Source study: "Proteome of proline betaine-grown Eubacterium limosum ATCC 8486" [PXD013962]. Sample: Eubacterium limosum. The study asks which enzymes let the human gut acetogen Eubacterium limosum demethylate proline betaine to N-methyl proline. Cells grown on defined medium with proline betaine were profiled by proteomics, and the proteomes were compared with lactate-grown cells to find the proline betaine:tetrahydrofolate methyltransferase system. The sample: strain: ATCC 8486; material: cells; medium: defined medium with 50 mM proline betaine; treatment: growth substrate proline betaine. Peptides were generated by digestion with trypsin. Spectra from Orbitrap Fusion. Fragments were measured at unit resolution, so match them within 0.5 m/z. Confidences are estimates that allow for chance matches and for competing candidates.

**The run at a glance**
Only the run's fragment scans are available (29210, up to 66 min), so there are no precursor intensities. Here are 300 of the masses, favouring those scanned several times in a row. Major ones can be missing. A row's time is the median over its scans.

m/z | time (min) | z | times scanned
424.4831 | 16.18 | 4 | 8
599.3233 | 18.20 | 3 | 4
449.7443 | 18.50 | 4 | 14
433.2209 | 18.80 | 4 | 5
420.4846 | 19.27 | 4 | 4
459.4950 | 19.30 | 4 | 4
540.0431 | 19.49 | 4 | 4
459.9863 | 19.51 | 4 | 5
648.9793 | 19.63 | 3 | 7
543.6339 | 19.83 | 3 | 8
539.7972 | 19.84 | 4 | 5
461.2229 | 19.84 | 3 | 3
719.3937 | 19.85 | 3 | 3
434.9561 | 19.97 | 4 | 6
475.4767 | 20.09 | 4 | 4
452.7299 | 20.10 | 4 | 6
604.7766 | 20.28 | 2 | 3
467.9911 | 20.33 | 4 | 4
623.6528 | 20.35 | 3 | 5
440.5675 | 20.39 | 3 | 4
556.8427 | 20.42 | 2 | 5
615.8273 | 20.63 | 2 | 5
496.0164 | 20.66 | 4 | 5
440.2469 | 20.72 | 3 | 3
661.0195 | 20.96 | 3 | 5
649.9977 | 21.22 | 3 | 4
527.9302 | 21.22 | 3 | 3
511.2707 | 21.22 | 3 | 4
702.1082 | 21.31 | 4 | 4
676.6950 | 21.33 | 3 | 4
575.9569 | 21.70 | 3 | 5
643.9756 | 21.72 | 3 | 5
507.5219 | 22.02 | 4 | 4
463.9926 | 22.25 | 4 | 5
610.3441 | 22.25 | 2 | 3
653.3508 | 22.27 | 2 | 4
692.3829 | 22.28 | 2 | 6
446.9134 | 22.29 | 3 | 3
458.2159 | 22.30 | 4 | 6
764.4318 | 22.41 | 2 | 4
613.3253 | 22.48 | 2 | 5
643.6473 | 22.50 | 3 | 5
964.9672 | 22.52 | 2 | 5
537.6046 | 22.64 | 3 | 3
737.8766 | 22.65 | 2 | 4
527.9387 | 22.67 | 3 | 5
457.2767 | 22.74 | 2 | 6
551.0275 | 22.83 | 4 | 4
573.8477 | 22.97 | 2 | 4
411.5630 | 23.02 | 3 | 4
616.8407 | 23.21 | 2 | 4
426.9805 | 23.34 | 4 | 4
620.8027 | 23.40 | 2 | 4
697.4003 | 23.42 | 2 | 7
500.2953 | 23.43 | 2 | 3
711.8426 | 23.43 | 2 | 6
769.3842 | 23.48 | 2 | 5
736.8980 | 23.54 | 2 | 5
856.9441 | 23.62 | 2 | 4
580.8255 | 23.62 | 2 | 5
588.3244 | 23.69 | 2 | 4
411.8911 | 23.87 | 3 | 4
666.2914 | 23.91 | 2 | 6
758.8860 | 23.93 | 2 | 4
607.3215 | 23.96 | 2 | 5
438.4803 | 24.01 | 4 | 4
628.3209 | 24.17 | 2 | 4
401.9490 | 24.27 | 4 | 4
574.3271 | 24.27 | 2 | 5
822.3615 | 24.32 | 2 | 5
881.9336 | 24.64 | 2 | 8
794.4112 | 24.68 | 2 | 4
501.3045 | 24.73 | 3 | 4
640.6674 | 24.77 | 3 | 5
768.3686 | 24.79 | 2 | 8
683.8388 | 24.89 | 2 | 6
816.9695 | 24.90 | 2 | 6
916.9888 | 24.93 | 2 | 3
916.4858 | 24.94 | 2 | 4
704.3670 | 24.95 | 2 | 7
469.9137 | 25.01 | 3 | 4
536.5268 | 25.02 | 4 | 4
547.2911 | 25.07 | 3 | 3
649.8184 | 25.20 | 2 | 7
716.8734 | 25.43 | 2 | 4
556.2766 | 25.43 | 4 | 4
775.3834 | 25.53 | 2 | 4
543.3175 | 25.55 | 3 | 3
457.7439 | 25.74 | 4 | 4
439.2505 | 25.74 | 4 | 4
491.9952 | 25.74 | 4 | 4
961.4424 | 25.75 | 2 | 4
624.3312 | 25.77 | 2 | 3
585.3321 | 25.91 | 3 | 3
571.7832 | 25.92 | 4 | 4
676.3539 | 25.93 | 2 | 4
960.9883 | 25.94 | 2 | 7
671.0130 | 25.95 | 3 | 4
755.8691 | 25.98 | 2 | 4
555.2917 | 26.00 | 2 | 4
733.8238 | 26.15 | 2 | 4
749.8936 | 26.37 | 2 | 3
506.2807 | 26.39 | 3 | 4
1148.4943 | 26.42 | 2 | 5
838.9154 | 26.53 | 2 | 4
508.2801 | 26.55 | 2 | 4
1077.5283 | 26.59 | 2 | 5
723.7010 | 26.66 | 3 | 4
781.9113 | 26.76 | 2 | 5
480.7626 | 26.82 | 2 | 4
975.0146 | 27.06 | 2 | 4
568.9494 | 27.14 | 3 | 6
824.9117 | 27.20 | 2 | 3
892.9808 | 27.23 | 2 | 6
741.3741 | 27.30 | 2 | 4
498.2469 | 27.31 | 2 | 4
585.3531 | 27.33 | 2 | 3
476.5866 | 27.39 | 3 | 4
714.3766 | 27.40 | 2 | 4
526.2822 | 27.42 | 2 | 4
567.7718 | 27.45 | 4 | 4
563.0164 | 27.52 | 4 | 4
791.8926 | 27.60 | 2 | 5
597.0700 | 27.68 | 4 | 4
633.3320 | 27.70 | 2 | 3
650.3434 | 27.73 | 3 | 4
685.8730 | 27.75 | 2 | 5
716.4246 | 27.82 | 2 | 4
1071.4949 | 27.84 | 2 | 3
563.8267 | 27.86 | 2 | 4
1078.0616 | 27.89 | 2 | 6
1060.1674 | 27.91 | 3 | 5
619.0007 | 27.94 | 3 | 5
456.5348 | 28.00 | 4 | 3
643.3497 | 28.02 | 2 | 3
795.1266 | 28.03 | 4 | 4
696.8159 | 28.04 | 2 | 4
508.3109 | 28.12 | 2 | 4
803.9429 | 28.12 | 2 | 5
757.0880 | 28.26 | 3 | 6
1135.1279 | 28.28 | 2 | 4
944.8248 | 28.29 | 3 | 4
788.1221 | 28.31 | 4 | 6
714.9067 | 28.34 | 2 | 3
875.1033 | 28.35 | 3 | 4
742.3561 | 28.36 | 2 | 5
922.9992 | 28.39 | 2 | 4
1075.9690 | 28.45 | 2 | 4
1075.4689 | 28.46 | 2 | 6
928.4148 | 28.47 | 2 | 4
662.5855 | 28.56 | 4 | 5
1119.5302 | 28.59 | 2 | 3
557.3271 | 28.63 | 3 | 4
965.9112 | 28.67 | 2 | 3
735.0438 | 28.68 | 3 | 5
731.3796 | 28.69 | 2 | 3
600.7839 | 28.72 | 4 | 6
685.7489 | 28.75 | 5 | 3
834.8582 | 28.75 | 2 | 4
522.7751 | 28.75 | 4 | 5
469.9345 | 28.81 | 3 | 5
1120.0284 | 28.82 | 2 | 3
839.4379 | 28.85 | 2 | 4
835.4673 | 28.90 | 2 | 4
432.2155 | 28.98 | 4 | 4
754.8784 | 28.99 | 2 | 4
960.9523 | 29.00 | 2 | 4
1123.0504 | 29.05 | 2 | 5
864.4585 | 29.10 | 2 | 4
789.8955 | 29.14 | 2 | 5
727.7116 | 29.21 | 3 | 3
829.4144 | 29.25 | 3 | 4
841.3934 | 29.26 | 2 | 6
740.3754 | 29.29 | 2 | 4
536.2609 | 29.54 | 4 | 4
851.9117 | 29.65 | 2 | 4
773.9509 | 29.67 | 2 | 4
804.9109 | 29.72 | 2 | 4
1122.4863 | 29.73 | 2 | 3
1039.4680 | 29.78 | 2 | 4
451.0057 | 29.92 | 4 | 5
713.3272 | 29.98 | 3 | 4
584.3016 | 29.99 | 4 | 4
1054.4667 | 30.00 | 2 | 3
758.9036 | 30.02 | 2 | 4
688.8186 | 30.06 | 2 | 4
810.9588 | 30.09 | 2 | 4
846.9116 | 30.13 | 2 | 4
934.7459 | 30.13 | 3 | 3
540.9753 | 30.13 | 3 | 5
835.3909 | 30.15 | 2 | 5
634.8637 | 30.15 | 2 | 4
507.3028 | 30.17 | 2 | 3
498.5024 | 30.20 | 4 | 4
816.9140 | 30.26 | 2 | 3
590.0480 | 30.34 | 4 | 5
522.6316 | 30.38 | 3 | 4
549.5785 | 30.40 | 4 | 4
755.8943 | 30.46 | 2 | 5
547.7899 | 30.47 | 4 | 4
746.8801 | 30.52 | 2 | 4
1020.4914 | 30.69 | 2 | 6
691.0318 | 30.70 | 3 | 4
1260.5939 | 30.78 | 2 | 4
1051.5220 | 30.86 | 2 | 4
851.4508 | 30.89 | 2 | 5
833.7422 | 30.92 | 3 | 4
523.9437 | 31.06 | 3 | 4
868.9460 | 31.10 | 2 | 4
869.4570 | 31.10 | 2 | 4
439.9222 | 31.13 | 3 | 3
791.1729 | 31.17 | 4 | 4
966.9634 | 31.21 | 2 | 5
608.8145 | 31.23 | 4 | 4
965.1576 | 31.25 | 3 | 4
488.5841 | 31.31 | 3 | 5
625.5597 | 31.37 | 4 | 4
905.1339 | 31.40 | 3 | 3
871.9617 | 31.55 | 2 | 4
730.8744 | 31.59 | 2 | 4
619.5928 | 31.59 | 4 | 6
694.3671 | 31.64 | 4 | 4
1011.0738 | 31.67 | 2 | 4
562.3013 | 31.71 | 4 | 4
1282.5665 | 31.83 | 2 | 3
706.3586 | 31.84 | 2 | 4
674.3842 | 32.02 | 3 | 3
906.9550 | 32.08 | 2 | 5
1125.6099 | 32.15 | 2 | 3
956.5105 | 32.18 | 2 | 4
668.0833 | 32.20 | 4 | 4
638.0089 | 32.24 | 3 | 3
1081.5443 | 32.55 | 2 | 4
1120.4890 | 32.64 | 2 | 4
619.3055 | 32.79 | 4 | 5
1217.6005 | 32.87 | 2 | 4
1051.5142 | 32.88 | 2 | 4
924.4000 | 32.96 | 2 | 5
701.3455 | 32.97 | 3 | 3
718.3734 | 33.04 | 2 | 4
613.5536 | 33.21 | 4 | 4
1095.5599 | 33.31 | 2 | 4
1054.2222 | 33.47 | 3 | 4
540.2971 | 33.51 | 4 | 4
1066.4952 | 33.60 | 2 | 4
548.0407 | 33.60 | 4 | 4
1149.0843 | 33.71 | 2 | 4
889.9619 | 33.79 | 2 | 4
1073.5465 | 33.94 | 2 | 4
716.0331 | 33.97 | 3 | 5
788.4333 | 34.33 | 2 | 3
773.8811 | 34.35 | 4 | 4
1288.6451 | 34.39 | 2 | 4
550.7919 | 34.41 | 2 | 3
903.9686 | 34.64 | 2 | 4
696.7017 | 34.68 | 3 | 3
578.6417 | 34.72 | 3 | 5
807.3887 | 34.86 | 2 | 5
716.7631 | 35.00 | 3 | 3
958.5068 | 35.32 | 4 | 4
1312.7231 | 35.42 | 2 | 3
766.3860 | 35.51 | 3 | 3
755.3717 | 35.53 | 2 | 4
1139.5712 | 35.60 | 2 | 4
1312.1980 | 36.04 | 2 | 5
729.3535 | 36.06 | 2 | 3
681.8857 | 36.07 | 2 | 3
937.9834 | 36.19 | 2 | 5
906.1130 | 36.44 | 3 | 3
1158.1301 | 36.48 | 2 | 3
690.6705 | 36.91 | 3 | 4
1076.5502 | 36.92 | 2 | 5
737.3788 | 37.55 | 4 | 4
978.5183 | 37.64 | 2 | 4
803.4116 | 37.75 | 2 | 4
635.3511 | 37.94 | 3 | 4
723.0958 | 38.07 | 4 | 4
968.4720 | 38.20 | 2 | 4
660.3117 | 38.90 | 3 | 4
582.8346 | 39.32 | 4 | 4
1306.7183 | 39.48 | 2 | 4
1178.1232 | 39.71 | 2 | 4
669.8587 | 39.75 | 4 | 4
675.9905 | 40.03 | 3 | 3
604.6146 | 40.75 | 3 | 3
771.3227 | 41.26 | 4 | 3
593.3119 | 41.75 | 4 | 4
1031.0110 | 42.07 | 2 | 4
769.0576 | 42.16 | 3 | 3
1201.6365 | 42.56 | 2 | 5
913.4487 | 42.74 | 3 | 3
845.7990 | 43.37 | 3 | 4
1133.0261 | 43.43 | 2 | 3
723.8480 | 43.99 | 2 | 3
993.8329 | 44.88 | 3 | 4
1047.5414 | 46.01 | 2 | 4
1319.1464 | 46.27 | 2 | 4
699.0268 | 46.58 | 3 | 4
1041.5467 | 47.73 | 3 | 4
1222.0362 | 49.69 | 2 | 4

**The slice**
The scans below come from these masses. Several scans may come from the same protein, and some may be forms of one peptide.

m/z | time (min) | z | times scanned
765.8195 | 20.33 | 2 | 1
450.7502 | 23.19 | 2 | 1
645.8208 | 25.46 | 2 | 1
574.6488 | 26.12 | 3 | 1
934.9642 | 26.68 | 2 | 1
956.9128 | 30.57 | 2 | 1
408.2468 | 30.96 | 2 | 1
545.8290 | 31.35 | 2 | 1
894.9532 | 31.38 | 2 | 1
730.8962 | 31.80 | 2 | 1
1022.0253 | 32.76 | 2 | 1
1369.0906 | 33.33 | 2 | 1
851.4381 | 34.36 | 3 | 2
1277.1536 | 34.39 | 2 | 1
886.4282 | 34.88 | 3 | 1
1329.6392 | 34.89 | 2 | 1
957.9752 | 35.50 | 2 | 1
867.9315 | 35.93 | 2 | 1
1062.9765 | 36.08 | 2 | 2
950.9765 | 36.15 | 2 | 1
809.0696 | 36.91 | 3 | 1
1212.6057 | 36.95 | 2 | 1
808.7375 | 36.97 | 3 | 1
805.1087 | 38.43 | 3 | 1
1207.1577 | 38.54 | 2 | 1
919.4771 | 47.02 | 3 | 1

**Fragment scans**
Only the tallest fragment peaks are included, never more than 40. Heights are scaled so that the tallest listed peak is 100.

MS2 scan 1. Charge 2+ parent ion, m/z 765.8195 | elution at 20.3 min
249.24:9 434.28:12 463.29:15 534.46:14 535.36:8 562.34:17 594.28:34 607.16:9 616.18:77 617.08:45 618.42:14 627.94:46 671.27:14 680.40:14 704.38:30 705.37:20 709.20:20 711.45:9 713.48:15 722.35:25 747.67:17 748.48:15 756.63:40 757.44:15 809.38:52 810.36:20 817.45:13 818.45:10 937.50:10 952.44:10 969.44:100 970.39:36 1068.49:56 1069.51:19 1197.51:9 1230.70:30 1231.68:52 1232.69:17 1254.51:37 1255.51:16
Leading candidate: LYGEVC[+57.0215]SQC[+57.0215]GSDR [near certain, 99%]
Protein: Vitamin B12-dependent ribonucleotide reductase (B2M23_17070, A0AAC9QWY7)
Peak assignments: y8 (969.44), y9 (1068.49), y7 (809.38), y11^2 (627.94), p-18^2 (756.63), y11 (1254.51), y8 M+1 (970.39), y5 (594.28), b6-18 (704.38), y6 or b6 (722.35), y7 M+1 (810.36), y9 M+1 (1069.51), b5 (562.34), y11 M+1 (1255.51), b4 (463.29), y4 (434.28), y8-17 (952.44), b8 (937.50), y10 (1197.51), a2 (249.24)

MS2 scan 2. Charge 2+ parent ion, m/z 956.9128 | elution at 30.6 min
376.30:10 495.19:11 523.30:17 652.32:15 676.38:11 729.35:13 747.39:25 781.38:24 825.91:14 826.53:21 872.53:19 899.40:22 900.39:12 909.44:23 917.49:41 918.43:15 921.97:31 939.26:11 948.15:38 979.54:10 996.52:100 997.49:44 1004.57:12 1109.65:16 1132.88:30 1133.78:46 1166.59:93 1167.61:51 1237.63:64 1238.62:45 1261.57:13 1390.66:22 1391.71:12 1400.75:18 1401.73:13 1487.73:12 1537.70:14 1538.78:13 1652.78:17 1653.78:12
Leading candidate: FDYSYAGLSQEEFDNK [near certain, 99%]
Protein: Glucose-6-phosphate isomerase (pgi, A0AAC9W4A1)
Peak assignments: y8 (996.52), y10 (1166.59), y11 (1237.63), y10 M+1 (1167.61), y11 M+1 (1238.62), y8 M+1 (997.49), b8 (917.49), p-18^2 (948.15), b6 (747.39), y6 (781.38), y7 (909.44), b12 (1390.66), b8-18 (899.40), y12 (1400.75), b14 (1652.78), y4 (523.30), y9 (1109.65), b8 M+1 (918.43), y5 (652.32), b13 (1537.70), y14^2 (825.91), y12 M+1 (1401.73), b6-18 (729.35), b11 (1261.57), b13 M+1 (1538.78), y13 (1487.73), b12 M+1 (1391.71), b8-18 M+1 (900.39), b14 M+1 (1653.78), b9 (1004.57), b5 (676.38), b4-18 (495.19), y3 (376.30), y8-17 (979.54)

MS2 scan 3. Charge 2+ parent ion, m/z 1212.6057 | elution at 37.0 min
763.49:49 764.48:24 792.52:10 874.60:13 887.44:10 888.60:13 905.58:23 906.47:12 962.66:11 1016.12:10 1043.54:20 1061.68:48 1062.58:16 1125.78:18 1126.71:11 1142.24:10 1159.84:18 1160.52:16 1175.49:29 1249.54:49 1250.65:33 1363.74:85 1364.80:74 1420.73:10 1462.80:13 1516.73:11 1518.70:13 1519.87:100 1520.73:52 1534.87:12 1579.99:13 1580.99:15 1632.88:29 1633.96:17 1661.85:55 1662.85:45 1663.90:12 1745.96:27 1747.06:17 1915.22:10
Leading candidate: AC[+57.0215]GLGGYLLGVNPFNQPGVEAYK [very likely, 90%]
Protein: Glucose-6-phosphate isomerase (pgi, A0AAC9W4A1)
Peak assignments: y14 (1519.87), y12 (1363.74), y12 M+1 (1364.80), b16 (1661.85), y14 M+1 (1520.73), y11 (1249.54), y7 (763.49), b11 (1061.68), b16 M+1 (1662.85), y11 M+1 (1250.65), y15 (1632.88), y16 (1745.96), b9 (905.58), b11-18 (1043.54), y15 M+1 (1633.96), y16 M+1 (1747.06), b11 M+1 (1062.58), y13 (1462.80), b9 M+1 (906.47), b15-17 (1516.73), b10 (962.66), b9-18 (887.44), b8 (792.52)

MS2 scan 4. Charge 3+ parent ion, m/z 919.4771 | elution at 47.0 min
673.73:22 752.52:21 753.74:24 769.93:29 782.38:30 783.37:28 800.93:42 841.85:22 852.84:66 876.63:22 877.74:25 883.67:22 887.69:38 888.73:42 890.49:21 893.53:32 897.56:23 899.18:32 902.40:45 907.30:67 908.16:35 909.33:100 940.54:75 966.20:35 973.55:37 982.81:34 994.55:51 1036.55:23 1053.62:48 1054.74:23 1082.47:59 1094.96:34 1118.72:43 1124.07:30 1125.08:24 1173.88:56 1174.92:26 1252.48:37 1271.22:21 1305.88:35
Leading candidate: YSVYSAVGLLPIAVAGIDIDAFMDGAK [toss-up, 60%]
Protein: Glucose-6-phosphate isomerase (pgi, A0AAC9W4A1), if the peptide is right
Peak assignments: y18^2 (909.33), b9 (940.54), y17^2 (852.84), y10 (1082.47), b10 (1053.62), b22^2 (1118.72), y12 (1252.48), b26^2 (1305.88), b10 M+1 (1054.74)

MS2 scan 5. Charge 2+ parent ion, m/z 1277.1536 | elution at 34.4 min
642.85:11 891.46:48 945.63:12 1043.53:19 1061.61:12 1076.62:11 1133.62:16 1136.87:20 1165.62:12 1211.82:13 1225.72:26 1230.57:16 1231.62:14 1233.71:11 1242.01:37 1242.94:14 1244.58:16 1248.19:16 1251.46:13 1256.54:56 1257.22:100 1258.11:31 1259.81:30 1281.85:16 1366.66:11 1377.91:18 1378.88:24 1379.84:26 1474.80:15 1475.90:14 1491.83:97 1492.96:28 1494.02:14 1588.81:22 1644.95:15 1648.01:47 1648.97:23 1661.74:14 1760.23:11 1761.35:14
Leading candidate: AC[+57.0215]GLGGYLLGVNPFNQPGVEAYKK selected as M+1 [very likely, 90%]
Protein: Glucose-6-phosphate isomerase (pgi, A0AAC9W4A1)
Peak assignments: y13 (1491.83), y8 (891.46), y15 (1648.01), y13 M+1 (1492.96), y15 M+1 (1648.97), b11-18 (1043.53), y12 (1377.91), y10 (1133.62), b16-17 (1644.95), y13-17 (1474.80), b16 (1661.74), y13-17 M+1 (1475.90), b11 (1061.61)

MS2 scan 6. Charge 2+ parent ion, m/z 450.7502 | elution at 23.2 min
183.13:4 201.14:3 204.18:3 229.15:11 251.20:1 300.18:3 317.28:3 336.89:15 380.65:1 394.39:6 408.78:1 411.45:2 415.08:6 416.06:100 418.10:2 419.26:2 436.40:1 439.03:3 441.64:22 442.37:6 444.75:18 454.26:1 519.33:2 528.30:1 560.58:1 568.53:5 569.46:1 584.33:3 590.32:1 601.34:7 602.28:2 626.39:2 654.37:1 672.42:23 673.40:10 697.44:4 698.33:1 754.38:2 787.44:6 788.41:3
Leading candidate: LDAFHIGK [near certain, 99%]
Protein: Glucose-6-phosphate isomerase (pgi, A0AAC9W4A1)
Peak assignments: y6 (672.42), p-18^2 (441.64), y6^2 (336.89), b2 (229.15), y6 M+1 (673.40), y5 (601.34), y7 (787.44), y7^2 (394.39), b6 (697.44), a2 (201.14), y3 (317.28), y2 (204.18), y7 M+1 (788.41), a4 (419.26), y5 M+1 (602.28), b7 (754.38), b6 M+1 (698.33)

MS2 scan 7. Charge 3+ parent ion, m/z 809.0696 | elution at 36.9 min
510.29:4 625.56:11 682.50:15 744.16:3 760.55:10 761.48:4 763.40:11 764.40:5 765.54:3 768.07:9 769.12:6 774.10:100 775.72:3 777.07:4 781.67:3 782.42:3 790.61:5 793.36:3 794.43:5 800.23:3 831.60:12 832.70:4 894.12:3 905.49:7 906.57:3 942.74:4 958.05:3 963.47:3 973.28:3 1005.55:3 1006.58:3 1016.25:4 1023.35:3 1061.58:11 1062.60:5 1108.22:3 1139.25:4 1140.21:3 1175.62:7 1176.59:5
Leading candidate: AC[+57.0215]GLGGYLLGVNPFNQPGVEAYK selected as M+1 [long shot, 35%]; AC[+57.0215]GLGGYLLGVN[+0.9840]PFNQPGVEAYK [long shot, 5%]; AC[+57.0215]GLGGYLLGVNPFN[+0.9840]QPGVEAYK [long shot, 5%]
Protein: Glucose-6-phosphate isomerase (pgi, A0AAC9W4A1), if the peptide is right
Peak assignments for the first candidate: y12^2 (682.50), b16^2 (831.60), y7 (763.40), y11^2 (625.56), b11 (1061.58), y14^2 (760.55), b9 (905.49), b12 (1175.62), b11 M+1 (1062.60), b12 M+1 (1176.59), y4 (510.29), y9 (1005.55), b19^2 (958.05), b9 M+1 (906.57)

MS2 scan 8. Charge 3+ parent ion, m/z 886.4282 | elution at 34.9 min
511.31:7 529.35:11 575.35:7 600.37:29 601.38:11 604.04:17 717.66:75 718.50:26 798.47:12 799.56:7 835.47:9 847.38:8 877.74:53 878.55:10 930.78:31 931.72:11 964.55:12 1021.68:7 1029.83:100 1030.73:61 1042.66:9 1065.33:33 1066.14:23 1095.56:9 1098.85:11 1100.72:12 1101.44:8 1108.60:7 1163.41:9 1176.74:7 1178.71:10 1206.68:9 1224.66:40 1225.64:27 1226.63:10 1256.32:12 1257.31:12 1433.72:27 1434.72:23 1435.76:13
Leading candidate: IDASAAAPTPETVPLQMEMEIEGEK [very likely, 90%]
Protein: Vitamin B12-dependent ribonucleotide reductase (B2M23_17070, A0AAC9QWY7)
Peak assignments: y18^2 (1029.83), y12^2 (717.66), b13 (1224.66), y19^2 (1065.33), y16^2 (930.78), b7 (600.37), y12 (1433.72), b13 M+1 (1225.64), b13-18^2 (604.04), b24^2 (1256.32), y20^2 (1100.72), b9 (798.47), y8 (964.55), b6 (529.35), b21^2 (1098.85), b7 M+1 (601.38), b22^2 (1163.41), y9 (1095.56), y7 (835.47), b17^2 (847.38), b9 M+1 (799.56), y5 (575.35), b6-18 (511.31)

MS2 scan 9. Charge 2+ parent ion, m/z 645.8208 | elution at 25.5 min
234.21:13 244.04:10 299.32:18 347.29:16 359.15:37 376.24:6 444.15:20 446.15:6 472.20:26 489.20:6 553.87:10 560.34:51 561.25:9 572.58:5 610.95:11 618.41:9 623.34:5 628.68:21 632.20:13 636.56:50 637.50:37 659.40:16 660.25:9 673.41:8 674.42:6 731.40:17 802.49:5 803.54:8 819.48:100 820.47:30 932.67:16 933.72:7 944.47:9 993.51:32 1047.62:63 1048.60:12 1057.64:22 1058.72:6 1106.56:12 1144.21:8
Leading candidate: DQDIC[+57.0215]VNVISK [near certain, 99%]
Protein: Glucose-6-phosphate isomerase (pgi, A0AAC9W4A1)
Peak assignments: y7 (819.48), y9 (1047.62), y5 (560.34), p-18^2 (636.56), b3 (359.15), y7 M+1 (820.47), b4 (472.20), b9 (1057.64), a4 (444.15), b6 (731.40), y3 (347.29), y8 (932.67), y6 (659.40), y2 (234.21), b5 (632.20), y9 M+1 (1048.60), b2 (244.04), y5 M+1 (561.25), b8 (944.47), y6 M+1 (660.25), y8 M+1 (933.72), y4 (446.15), b9 M+1 (1058.72), y7-17 (802.49)

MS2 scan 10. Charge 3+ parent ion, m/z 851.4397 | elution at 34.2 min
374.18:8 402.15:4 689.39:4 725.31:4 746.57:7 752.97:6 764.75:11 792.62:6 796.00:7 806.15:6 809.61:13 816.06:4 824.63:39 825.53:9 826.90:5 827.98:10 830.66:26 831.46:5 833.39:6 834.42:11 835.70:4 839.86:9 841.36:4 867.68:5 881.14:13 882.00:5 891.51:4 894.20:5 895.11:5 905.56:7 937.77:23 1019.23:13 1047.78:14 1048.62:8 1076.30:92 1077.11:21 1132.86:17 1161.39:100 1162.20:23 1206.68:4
Against scan 3, this peptide measures about 128.10 Da heavier. Recurring here: that scan's b8 and b9. Moved by the same mass: that scan's y7 to 891.51 (y8 here).
Leading candidate: AC[+57.0215]GLGGYLLGVNPFNQPGVEAYKK [near certain, 99%]
Protein: Glucose-6-phosphate isomerase (pgi, A0AAC9W4A1)
Peak assignments: y22^2 (1161.39), y20^2 (1076.30), y15^2 (824.63), y17^2 (937.77), y21^2 (1132.86), y19^2 (1047.78), y16^2 (881.14), y18^2 (1019.23), y23^3 (827.98), y14^2 (796.00), y13^2 (746.57), b9 (905.56), b8 (792.62), y12^2 (689.39), y8 (891.51), b4 (402.15)

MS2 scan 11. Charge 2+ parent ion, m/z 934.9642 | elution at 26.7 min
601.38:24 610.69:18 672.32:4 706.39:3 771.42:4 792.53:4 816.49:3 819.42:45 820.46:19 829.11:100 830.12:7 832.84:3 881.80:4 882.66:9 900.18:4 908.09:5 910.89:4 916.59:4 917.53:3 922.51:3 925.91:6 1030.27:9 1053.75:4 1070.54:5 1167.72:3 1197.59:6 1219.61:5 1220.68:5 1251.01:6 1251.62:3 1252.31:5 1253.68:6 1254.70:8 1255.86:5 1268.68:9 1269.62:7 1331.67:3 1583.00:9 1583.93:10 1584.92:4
Leading candidate: IVPNDYNPNAVAPPEMK [very likely, 90%]
Protein: Chromosome partitioning protein ParB (B2M23_16210, A0AAC9QWC8)
Peak assignments: y15^2 (829.11), y5 (601.38), b12 (1268.68), b12 M+1 (1269.62), b11 (1197.59), a10 (1070.54), y10 (1053.75), y6 (672.32), y7 (771.42), b12-17 (1251.62), y11 (1167.72), b7 (816.49)

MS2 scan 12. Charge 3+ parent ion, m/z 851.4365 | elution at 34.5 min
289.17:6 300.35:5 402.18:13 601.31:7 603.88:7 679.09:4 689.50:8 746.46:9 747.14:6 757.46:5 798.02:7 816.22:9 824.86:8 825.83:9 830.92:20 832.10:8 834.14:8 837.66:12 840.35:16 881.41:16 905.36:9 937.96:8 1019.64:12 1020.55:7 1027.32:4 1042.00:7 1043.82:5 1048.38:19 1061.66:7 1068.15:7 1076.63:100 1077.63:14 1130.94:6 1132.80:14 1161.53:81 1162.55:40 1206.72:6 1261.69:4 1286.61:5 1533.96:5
The same precursor as scan 10 and at about the same time. The peaks in common include that scan's b9, y12^2, y13^2, y15^2, y16^2, y17^2, y21^2 and y22^2.
Leading candidate: AC[+57.0215]GLGGYLLGVNPFNQPGVEAYKK [very likely, 90%]
Protein: Glucose-6-phosphate isomerase (pgi, A0AAC9W4A1)
Peak assignments: y22^2 (1161.53), y16^2 (881.41), y21^2 (1132.80), b4 (402.18), y9 (1019.64), y13^2 (746.46), b9 (905.36), y17^2 (937.96), y12^2 (689.50), y15^2 (824.86), b11 (1061.66), y9 M+1 (1020.55), b3 (289.17), b15 (1533.96)

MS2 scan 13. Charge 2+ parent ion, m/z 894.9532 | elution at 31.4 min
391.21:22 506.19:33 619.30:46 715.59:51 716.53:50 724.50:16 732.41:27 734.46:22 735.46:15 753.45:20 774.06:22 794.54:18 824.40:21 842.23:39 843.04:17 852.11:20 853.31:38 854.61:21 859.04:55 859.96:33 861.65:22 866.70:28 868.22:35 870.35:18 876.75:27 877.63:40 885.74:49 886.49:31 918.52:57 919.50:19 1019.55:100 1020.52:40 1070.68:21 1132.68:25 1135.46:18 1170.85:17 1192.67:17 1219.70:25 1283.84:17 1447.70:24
Leading candidate: ELVNNSITGEILDSER [near certain, 99%]
Protein: Major membrane immunogen, membrane-anchored lipoprotein (PTZ04_04120, A0ABT5UKI5)
Peak assignments: y9 (1019.55), y8 (918.52), p-18^2 (885.74), y5 (619.30), y9 M+1 (1020.52), y4 (506.19), y6 (732.41), y11 (1219.70), y10 (1132.68), y13 (1447.70), y14^2 (774.06), y7 (861.65), y3 (391.21), b7-17 (753.45), y8 M+1 (919.50), b12 (1283.84), y13^2 (724.50)

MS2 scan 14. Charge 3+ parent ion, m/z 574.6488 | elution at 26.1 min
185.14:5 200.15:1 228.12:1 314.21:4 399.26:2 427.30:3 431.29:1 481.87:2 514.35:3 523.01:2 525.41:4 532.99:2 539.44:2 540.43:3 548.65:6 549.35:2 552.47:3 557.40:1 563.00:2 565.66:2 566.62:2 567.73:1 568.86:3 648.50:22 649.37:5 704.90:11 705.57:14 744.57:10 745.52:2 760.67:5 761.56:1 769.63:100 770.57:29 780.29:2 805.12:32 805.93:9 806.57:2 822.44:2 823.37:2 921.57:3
Leading candidate: IAEIFVSTDKDGTVVK [near certain, 99%]
Protein: Vitamin B12-dependent ribonucleotide reductase (B2M23_17070, A0AAC9QWY7)
Peak assignments: y14^2 (769.63), y15^2 (805.12), y12^2 (648.50), y13^2 (704.90), b2 (185.14), y10^2 (525.41), b3 (314.21), b4 (427.30), p-18^3 (568.86), y9^2 (481.87)

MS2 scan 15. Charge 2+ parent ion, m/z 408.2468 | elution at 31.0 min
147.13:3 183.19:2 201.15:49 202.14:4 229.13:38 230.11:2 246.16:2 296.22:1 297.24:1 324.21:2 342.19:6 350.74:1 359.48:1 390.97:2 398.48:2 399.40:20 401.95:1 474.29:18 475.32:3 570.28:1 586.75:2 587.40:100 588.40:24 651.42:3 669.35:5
Leading candidate: DLIDLVK [near certain, 99%]
Protein: Glucose-6-phosphate isomerase (pgi, A0AAC9W4A1)
Peak assignments: y5 (587.40), a2 (201.15), b2 (229.13), y5 M+1 (588.40), p-18^2 (399.40), y4 (474.29), b6 (669.35), y4 M+1 (475.32), y1 (147.13), b6-18 (651.42), b3-18 (324.21), y2 (246.16)

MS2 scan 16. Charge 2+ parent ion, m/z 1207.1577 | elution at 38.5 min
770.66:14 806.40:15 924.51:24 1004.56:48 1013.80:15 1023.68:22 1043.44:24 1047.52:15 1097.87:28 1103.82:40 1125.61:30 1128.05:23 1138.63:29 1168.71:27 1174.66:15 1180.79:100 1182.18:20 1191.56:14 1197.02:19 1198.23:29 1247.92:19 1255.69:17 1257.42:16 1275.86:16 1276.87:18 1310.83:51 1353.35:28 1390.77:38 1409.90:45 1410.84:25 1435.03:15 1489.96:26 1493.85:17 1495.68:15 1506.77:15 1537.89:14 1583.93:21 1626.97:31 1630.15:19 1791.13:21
Leading candidate: AFLGTLLAHVDGDVPNGIIYLSK [very likely, 90%]
Protein: Glucose-6-phosphate isomerase (pgi, A0AAC9W4A1)
Peak assignments: b13 (1310.83), y9 (1004.56), b14 (1409.90), y10 (1103.82), y13 (1390.77), y15 (1626.97), p-18^2 (1198.23), b11 (1138.63), y14 (1489.96), b14 M+1 (1410.84), b9 (924.51), b10 (1023.68), b18 (1791.13), y12 (1275.86), b15 (1506.77)

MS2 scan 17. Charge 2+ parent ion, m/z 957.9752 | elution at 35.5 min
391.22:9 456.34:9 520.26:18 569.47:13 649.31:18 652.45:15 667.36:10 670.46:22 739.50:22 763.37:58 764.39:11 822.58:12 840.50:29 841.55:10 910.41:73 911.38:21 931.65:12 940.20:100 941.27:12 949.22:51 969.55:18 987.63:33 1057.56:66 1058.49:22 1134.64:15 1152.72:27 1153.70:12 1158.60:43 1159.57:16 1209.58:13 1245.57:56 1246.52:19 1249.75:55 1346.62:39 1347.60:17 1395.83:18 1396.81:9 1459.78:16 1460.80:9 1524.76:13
Leading candidate: AVITALTSTFFNEETDR [near certain, 99%]
Protein: Glucose-6-phosphate isomerase (pgi, A0AAC9W4A1)
Peak assignments: y7 (910.41), y8 (1057.56), y6 (763.37), y10 (1245.57), p-18^2 (949.22), y9 (1158.60), y11 (1346.62), b10-18 (987.63), b9-18 (840.50), b11 (1152.72), b7 (670.46), y8 M+1 (1058.49), b8-18 (739.50), y7 M+1 (911.38), y10 M+1 (1246.52), y5 (649.31), b13 (1395.83), y4 (520.26), y11 M+1 (1347.60), y9 M+1 (1159.57), y12 (1459.78), b7-18 (652.45), b11-18 (1134.64), b14 (1524.76), b6 (569.47), b11 M+1 (1153.70), y6 M+1 (764.39), b9-18 M+1 (841.55), y3 (391.22), b5 (456.34), y12 M+1 (1460.80), b13 M+1 (1396.81)

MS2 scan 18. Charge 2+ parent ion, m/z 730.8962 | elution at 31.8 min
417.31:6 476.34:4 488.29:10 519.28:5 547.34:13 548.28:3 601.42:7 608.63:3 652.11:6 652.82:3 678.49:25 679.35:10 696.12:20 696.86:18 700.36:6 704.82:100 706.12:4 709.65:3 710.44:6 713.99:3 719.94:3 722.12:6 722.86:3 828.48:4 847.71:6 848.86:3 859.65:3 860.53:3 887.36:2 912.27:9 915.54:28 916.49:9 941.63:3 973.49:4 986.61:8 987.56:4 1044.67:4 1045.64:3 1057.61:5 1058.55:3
Leading candidate: YNELLQVIANQR [very likely, 90%]
Protein: Major membrane immunogen, membrane-anchored lipoprotein (PTZ04_04120, A0ABT5UKI5)
Peak assignments: y4 (488.29), y5 (601.42), y3 (417.31), y6 (700.36), b8 (973.49), b9 (1044.67), y7 (828.48), b7 (860.53), b9 M+1 (1045.64), y8 (941.63)

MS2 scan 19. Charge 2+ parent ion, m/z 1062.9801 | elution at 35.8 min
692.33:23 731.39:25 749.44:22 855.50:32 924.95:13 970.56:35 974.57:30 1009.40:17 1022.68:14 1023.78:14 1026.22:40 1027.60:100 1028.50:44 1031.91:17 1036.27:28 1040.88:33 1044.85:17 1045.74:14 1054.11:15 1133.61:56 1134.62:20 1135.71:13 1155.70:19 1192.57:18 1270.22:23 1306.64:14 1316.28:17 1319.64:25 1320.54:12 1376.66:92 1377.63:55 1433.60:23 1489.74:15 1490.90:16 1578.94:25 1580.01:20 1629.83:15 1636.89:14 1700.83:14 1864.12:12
Leading candidate: TGAGSDFLGWYDYPVAYDK [near certain, 99%]
Protein: Glucose-6-phosphate isomerase (pgi, A0AAC9W4A1)
Peak assignments: y11 (1376.66), y9 (1133.61), y11 M+1 (1377.63), y8 (970.56), y7 (855.50), b10-18 (974.57), y10 (1319.64), b8-18 (731.39), b13 (1433.60), y6 (692.33), b8 (749.44), y9 M+1 (1134.62), b11 (1155.70), y12 M+1 (1490.90), p-18^2 (1054.11), y12 (1489.74), b15 (1629.83), y13 (1636.89), b16 (1700.83), y10 M+1 (1320.54)

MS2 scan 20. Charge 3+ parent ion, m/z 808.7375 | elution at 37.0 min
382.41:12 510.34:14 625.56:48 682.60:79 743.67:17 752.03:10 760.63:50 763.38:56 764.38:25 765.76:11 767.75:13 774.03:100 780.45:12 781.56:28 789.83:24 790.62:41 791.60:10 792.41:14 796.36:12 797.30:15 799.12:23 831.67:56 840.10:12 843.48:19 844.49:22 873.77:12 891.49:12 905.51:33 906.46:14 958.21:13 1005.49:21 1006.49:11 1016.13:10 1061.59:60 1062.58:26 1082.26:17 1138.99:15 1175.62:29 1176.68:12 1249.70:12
The same neutral mass as scan 3, in a different charge state and at about the same time. Shared peaks include scan 3's b8, b9, b11, y7 and y11.
Leading candidate: AC[+57.0215]GLGGYLLGVNPFNQPGVEAYK [very likely, 90%]
Protein: Glucose-6-phosphate isomerase (pgi, A0AAC9W4A1)
Peak assignments: y12^2 (682.60), b11 (1061.59), b16^2 (831.67), y7 (763.38), y14^2 (760.63), y11^2 (625.56), b9 (905.51), b12 (1175.62), b11 M+1 (1062.58), y7 M+1 (764.38), y9 (1005.49), y4 (510.34), b8 (792.41), b9 M+1 (906.46), b15^2 (767.75), b19^2 (958.21), y11 (1249.70), b12 M+1 (1176.68), y7^2 (382.41), y8 (891.49), y16^2 (873.77), y9 M+1 (1006.49)

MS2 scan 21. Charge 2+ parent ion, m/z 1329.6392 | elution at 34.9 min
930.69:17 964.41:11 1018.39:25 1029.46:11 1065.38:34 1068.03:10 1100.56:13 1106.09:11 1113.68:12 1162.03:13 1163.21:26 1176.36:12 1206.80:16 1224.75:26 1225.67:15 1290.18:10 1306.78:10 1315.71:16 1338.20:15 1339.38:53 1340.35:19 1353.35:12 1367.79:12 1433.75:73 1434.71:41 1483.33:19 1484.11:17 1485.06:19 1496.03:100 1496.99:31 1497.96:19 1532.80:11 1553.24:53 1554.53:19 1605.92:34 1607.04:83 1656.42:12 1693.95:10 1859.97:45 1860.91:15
Leading candidate: IDASAAAPTPETVPLQMEMEIEGEK selected as M+1 [very likely, 90%]
Protein: Vitamin B12-dependent ribonucleotide reductase (B2M23_17070, A0AAC9QWY7)
Peak assignments: y12 (1433.75), y16 (1859.97), y12 M+1 (1434.71), y19^2 (1065.38), b13 (1224.75), y16^2 (930.69), b13 M+1 (1225.67), y16 M+1 (1860.91), y20^2 (1100.56), y8 (964.41), y18^2 (1029.46), y13 (1532.80), b17 (1693.95)

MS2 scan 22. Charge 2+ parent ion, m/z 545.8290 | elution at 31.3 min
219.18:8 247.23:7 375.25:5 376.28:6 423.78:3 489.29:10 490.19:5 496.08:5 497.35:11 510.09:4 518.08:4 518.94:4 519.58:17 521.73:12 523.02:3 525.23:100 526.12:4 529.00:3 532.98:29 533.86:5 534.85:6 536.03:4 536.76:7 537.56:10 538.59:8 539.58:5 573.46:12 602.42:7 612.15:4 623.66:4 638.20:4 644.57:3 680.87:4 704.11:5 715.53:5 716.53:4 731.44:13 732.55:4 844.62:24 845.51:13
Leading candidate: VFIELLQTK [near certain, 99%]
Protein: TetR family transcriptional regulator (B2M23_14525, A0AAC9QW37)
Peak assignments: y7 (844.62), y7 M+1 (845.51), y6 (731.44), b4 or y4 (489.29), a2 (219.18), b2 (247.23), y3 (376.28), b6 (715.53), y6 M+1 (732.55)

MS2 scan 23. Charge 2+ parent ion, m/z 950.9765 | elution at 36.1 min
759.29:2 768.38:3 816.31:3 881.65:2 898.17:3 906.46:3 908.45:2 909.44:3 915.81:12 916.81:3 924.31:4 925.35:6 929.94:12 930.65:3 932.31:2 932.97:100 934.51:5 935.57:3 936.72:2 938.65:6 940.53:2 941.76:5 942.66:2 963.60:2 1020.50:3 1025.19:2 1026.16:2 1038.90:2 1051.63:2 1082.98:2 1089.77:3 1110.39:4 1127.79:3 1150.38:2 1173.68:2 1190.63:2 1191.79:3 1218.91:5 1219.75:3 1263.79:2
Leading candidate: GSC[+57.0215]DAFIVIGIGGSYLGSK [very likely, 90%]
Protein: Glucose-6-phosphate isomerase (pgi, A0AAC9W4A1)
Peak assignments: y10 (938.65), b10 (1020.50), y8 (768.38), b12 (1190.63), y13 (1263.79), y11 (1051.63), b9 (963.60)

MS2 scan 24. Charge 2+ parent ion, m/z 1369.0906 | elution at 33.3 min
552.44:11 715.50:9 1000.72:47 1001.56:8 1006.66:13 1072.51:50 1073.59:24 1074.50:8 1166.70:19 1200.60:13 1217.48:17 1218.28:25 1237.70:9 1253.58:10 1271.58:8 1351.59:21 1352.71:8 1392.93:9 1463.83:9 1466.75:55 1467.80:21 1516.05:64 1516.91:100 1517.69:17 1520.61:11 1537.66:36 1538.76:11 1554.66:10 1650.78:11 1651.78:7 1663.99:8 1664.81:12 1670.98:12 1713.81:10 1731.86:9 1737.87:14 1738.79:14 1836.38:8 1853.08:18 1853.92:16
Leading candidate: SGYEEYGVDSLADNAC[+57.0215]YQYTLYR [near certain, 99%]
Protein: Glucose-6-phosphate isomerase (pgi, A0AAC9W4A1)
Peak assignments: y11 (1466.75), b9 (1000.72), y12 (1537.66), y11 M+1 (1467.80), y10 (1351.59), y8 (1166.70), y15 (1853.08), y15 M+1 (1853.92), y14 M+1 (1738.79), y14 (1737.87), b11 (1200.60), y7 (1006.66), y12 M+1 (1538.76), y4 (552.44), y12-17 (1520.61), y13 (1650.78), b16-18 (1713.81), b12-18 (1253.58), b15-17 (1554.66), b16 (1731.86), y5 (715.50), y9 (1237.70), y10 M+1 (1352.71), b9 M+1 (1001.56), b12 (1271.58), y13 M+1 (1651.78)

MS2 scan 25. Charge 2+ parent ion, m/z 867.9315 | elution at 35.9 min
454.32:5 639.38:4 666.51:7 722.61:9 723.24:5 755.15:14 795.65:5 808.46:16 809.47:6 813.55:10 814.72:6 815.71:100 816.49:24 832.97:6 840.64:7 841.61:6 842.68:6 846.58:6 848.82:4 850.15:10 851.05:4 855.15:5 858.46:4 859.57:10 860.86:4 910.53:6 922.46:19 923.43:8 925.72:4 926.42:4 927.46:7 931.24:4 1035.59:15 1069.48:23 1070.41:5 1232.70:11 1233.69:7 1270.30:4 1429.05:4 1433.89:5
Leading candidate: IIYLYFNPEQFC[+57.0215]K [near certain, 99%]
Protein: Helix-turn-helix transcriptional regulator (PTZ04_08340, A0ABT5UMV0)
Peak assignments: y8 (1069.48), y7 (922.46), y6 (808.46), y11^2 (755.15), y9 (1232.70), b6 (813.55), y7 M+1 (923.43), b7 (927.46), b5 (666.51), y9 M+1 (1233.69), b7-17 (910.53), y6 M+1 (809.47), b6 M+1 (814.72), y3 (454.32), b6-18 (795.65), y8 M+1 (1070.41)

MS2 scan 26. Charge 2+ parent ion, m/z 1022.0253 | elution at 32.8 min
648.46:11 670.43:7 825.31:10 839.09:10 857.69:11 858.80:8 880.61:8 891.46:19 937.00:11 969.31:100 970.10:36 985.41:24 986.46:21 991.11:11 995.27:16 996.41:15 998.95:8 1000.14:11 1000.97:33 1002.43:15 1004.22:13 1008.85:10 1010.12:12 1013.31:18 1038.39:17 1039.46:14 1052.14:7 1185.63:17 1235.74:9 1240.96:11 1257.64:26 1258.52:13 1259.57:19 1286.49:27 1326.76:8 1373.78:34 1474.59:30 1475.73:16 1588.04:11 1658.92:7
Compared with scan 17, the neutral mass is about 128.10 Da heavier. Shared peaks include scan 17's b7. Moved by the same mass: that scan's y4 to 648.46 (y5 here), y6 to 891.46 (y7 here), y7 to 1038.39 (y8 here), y8 to 1185.63 (y9 here), y9 to 1286.49 (y10 here).
Leading candidate: AVITALTSTFFNEETDRK [near certain, 99%]
Protein: Glucose-6-phosphate isomerase (pgi, A0AAC9W4A1)
Peak assignments: y11 (1373.78), y12 (1474.59), y10 (1286.49), y7 (891.46), p-18^2 (1013.31), y9 (1185.63), y8 (1038.39), y12 M+1 (1475.73), y16^2 (937.00), y5 (648.46), y15^2 (880.61), b7 (670.43), y14 (1658.92)

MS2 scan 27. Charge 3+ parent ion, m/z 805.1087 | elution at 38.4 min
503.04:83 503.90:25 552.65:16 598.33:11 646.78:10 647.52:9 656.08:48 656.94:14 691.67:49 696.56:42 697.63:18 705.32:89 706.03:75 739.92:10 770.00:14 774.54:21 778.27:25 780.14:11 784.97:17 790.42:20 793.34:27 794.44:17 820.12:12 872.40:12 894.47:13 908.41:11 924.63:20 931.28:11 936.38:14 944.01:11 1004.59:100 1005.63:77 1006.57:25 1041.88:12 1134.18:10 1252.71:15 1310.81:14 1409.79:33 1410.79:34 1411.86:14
The same neutral mass as scan 16, in a different charge state and at about the same time. Shared peaks include scan 16's b9, b13, b14 and y9.
Leading candidate: AFLGTLLAHVDGDVPNGIIYLSK [very likely, 90%]
Protein: Glucose-6-phosphate isomerase (pgi, A0AAC9W4A1)
Peak assignments: y9 (1004.59), b14^2 (705.32), y9^2 (503.04), y9 M+1 (1005.63), b13^2 (656.08), b14 M+1 (1410.79), b14 (1409.79), y7 (793.34), b9 (924.63), y7 M+1 (794.44), y10^2 (552.65), b13 (1310.81), y20^2 (1041.88), b12^2 (598.33), b22^2 (1134.18), b13-18^2 (646.78)

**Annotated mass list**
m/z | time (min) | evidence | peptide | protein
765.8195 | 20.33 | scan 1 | LYGEVC[+57.0215]SQC[+57.0215]GSDR | Vitamin B12-dependent ribonucleotide reductase (A0AAC9QWY7)
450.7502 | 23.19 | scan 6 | LDAFHIGK | pgi
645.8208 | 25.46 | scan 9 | DQDIC[+57.0215]VNVISK | pgi
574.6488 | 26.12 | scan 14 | IAEIFVSTDKDGTVVK | Vitamin B12-dependent ribonucleotide reductase (A0AAC9QWY7)
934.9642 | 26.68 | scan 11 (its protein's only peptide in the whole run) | IVPNDYNPNAVAPPEMK | Chromosome partitioning protein ParB (A0AAC9QWC8) (rests on one peptide)
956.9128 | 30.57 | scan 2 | FDYSYAGLSQEEFDNK | pgi
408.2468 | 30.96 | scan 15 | DLIDLVK | pgi
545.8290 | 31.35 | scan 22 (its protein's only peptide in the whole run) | VFIELLQTK | TetR family transcriptional regulator (A0AAC9QW37) (rests on one peptide)
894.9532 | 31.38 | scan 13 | ELVNNSITGEILDSER | Major membrane immunogen, membrane-anchored lipoprotein (A0ABT5UKI5)
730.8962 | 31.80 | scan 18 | YNELLQVIANQR | Major membrane immunogen, membrane-anchored lipoprotein (A0ABT5UKI5)
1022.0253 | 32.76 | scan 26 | AVITALTSTFFNEETDRK | pgi
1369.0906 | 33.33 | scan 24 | SGYEEYGVDSLADNAC[+57.0215]YQYTLYR | pgi
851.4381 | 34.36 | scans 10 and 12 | AC[+57.0215]GLGGYLLGVNPFNQPGVEAYKK | pgi
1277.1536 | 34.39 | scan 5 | AC[+57.0215]GLGGYLLGVNPFNQPGVEAYKK selected as M+1 | pgi
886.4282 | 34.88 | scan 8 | IDASAAAPTPETVPLQMEMEIEGEK | Vitamin B12-dependent ribonucleotide reductase (A0AAC9QWY7)
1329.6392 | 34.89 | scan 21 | IDASAAAPTPETVPLQMEMEIEGEK selected as M+1 | Vitamin B12-dependent ribonucleotide reductase (A0AAC9QWY7)
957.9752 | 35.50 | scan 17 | AVITALTSTFFNEETDR | pgi
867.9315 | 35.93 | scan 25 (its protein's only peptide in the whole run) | IIYLYFNPEQFC[+57.0215]K | Helix-turn-helix transcriptional regulator (A0ABT5UMV0) (rests on one peptide)
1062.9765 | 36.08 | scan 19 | TGAGSDFLGWYDYPVAYDK | pgi
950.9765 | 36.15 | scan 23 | GSC[+57.0215]DAFIVIGIGGSYLGSK | pgi
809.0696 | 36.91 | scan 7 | AC[+57.0215]GLGGYLLGVNPFNQPGVEAYK selected as M+1 (only a guess) | pgi, if the peptide is right
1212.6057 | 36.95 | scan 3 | AC[+57.0215]GLGGYLLGVNPFNQPGVEAYK | pgi
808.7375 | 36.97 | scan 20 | AC[+57.0215]GLGGYLLGVNPFNQPGVEAYK | pgi
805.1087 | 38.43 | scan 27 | AFLGTLLAHVDGDVPNGIIYLSK | pgi
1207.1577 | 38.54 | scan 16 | AFLGTLLAHVDGDVPNGIIYLSK | pgi
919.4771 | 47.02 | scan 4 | YSVYSAVGLLPIAVAGIDIDAFMDGAK (uncertain) | pgi, if the peptide is right

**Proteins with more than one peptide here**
- Scans 1, 8, 14 and 21: 3 peptides of Vitamin B12-dependent ribonucleotide reductase (B2M23_17070, A0AAC9QWY7). These scans cover residues 828-843 and 922-959 of its 979 residues.
- Scans 2, 3, 5, 6, 9, 10, 12, 15, 16, 17, 19, 20, 23, 24, 26 and 27: 12 peptides of Glucose-6-phosphate isomerase (pgi, A0AAC9W4A1). These scans cover residues 5-20, 35-53, 68-104, 122-139, 230-252, 360-390 and 398-421 of its 446 residues. Scans 4 and 7 may belong here too.
- Scans 13 and 18: 2 peptides of Major membrane immunogen, membrane-anchored lipoprotein (PTZ04_04120, A0ABT5UKI5). These scans cover residues 29-44 and 249-260 of its 266 residues.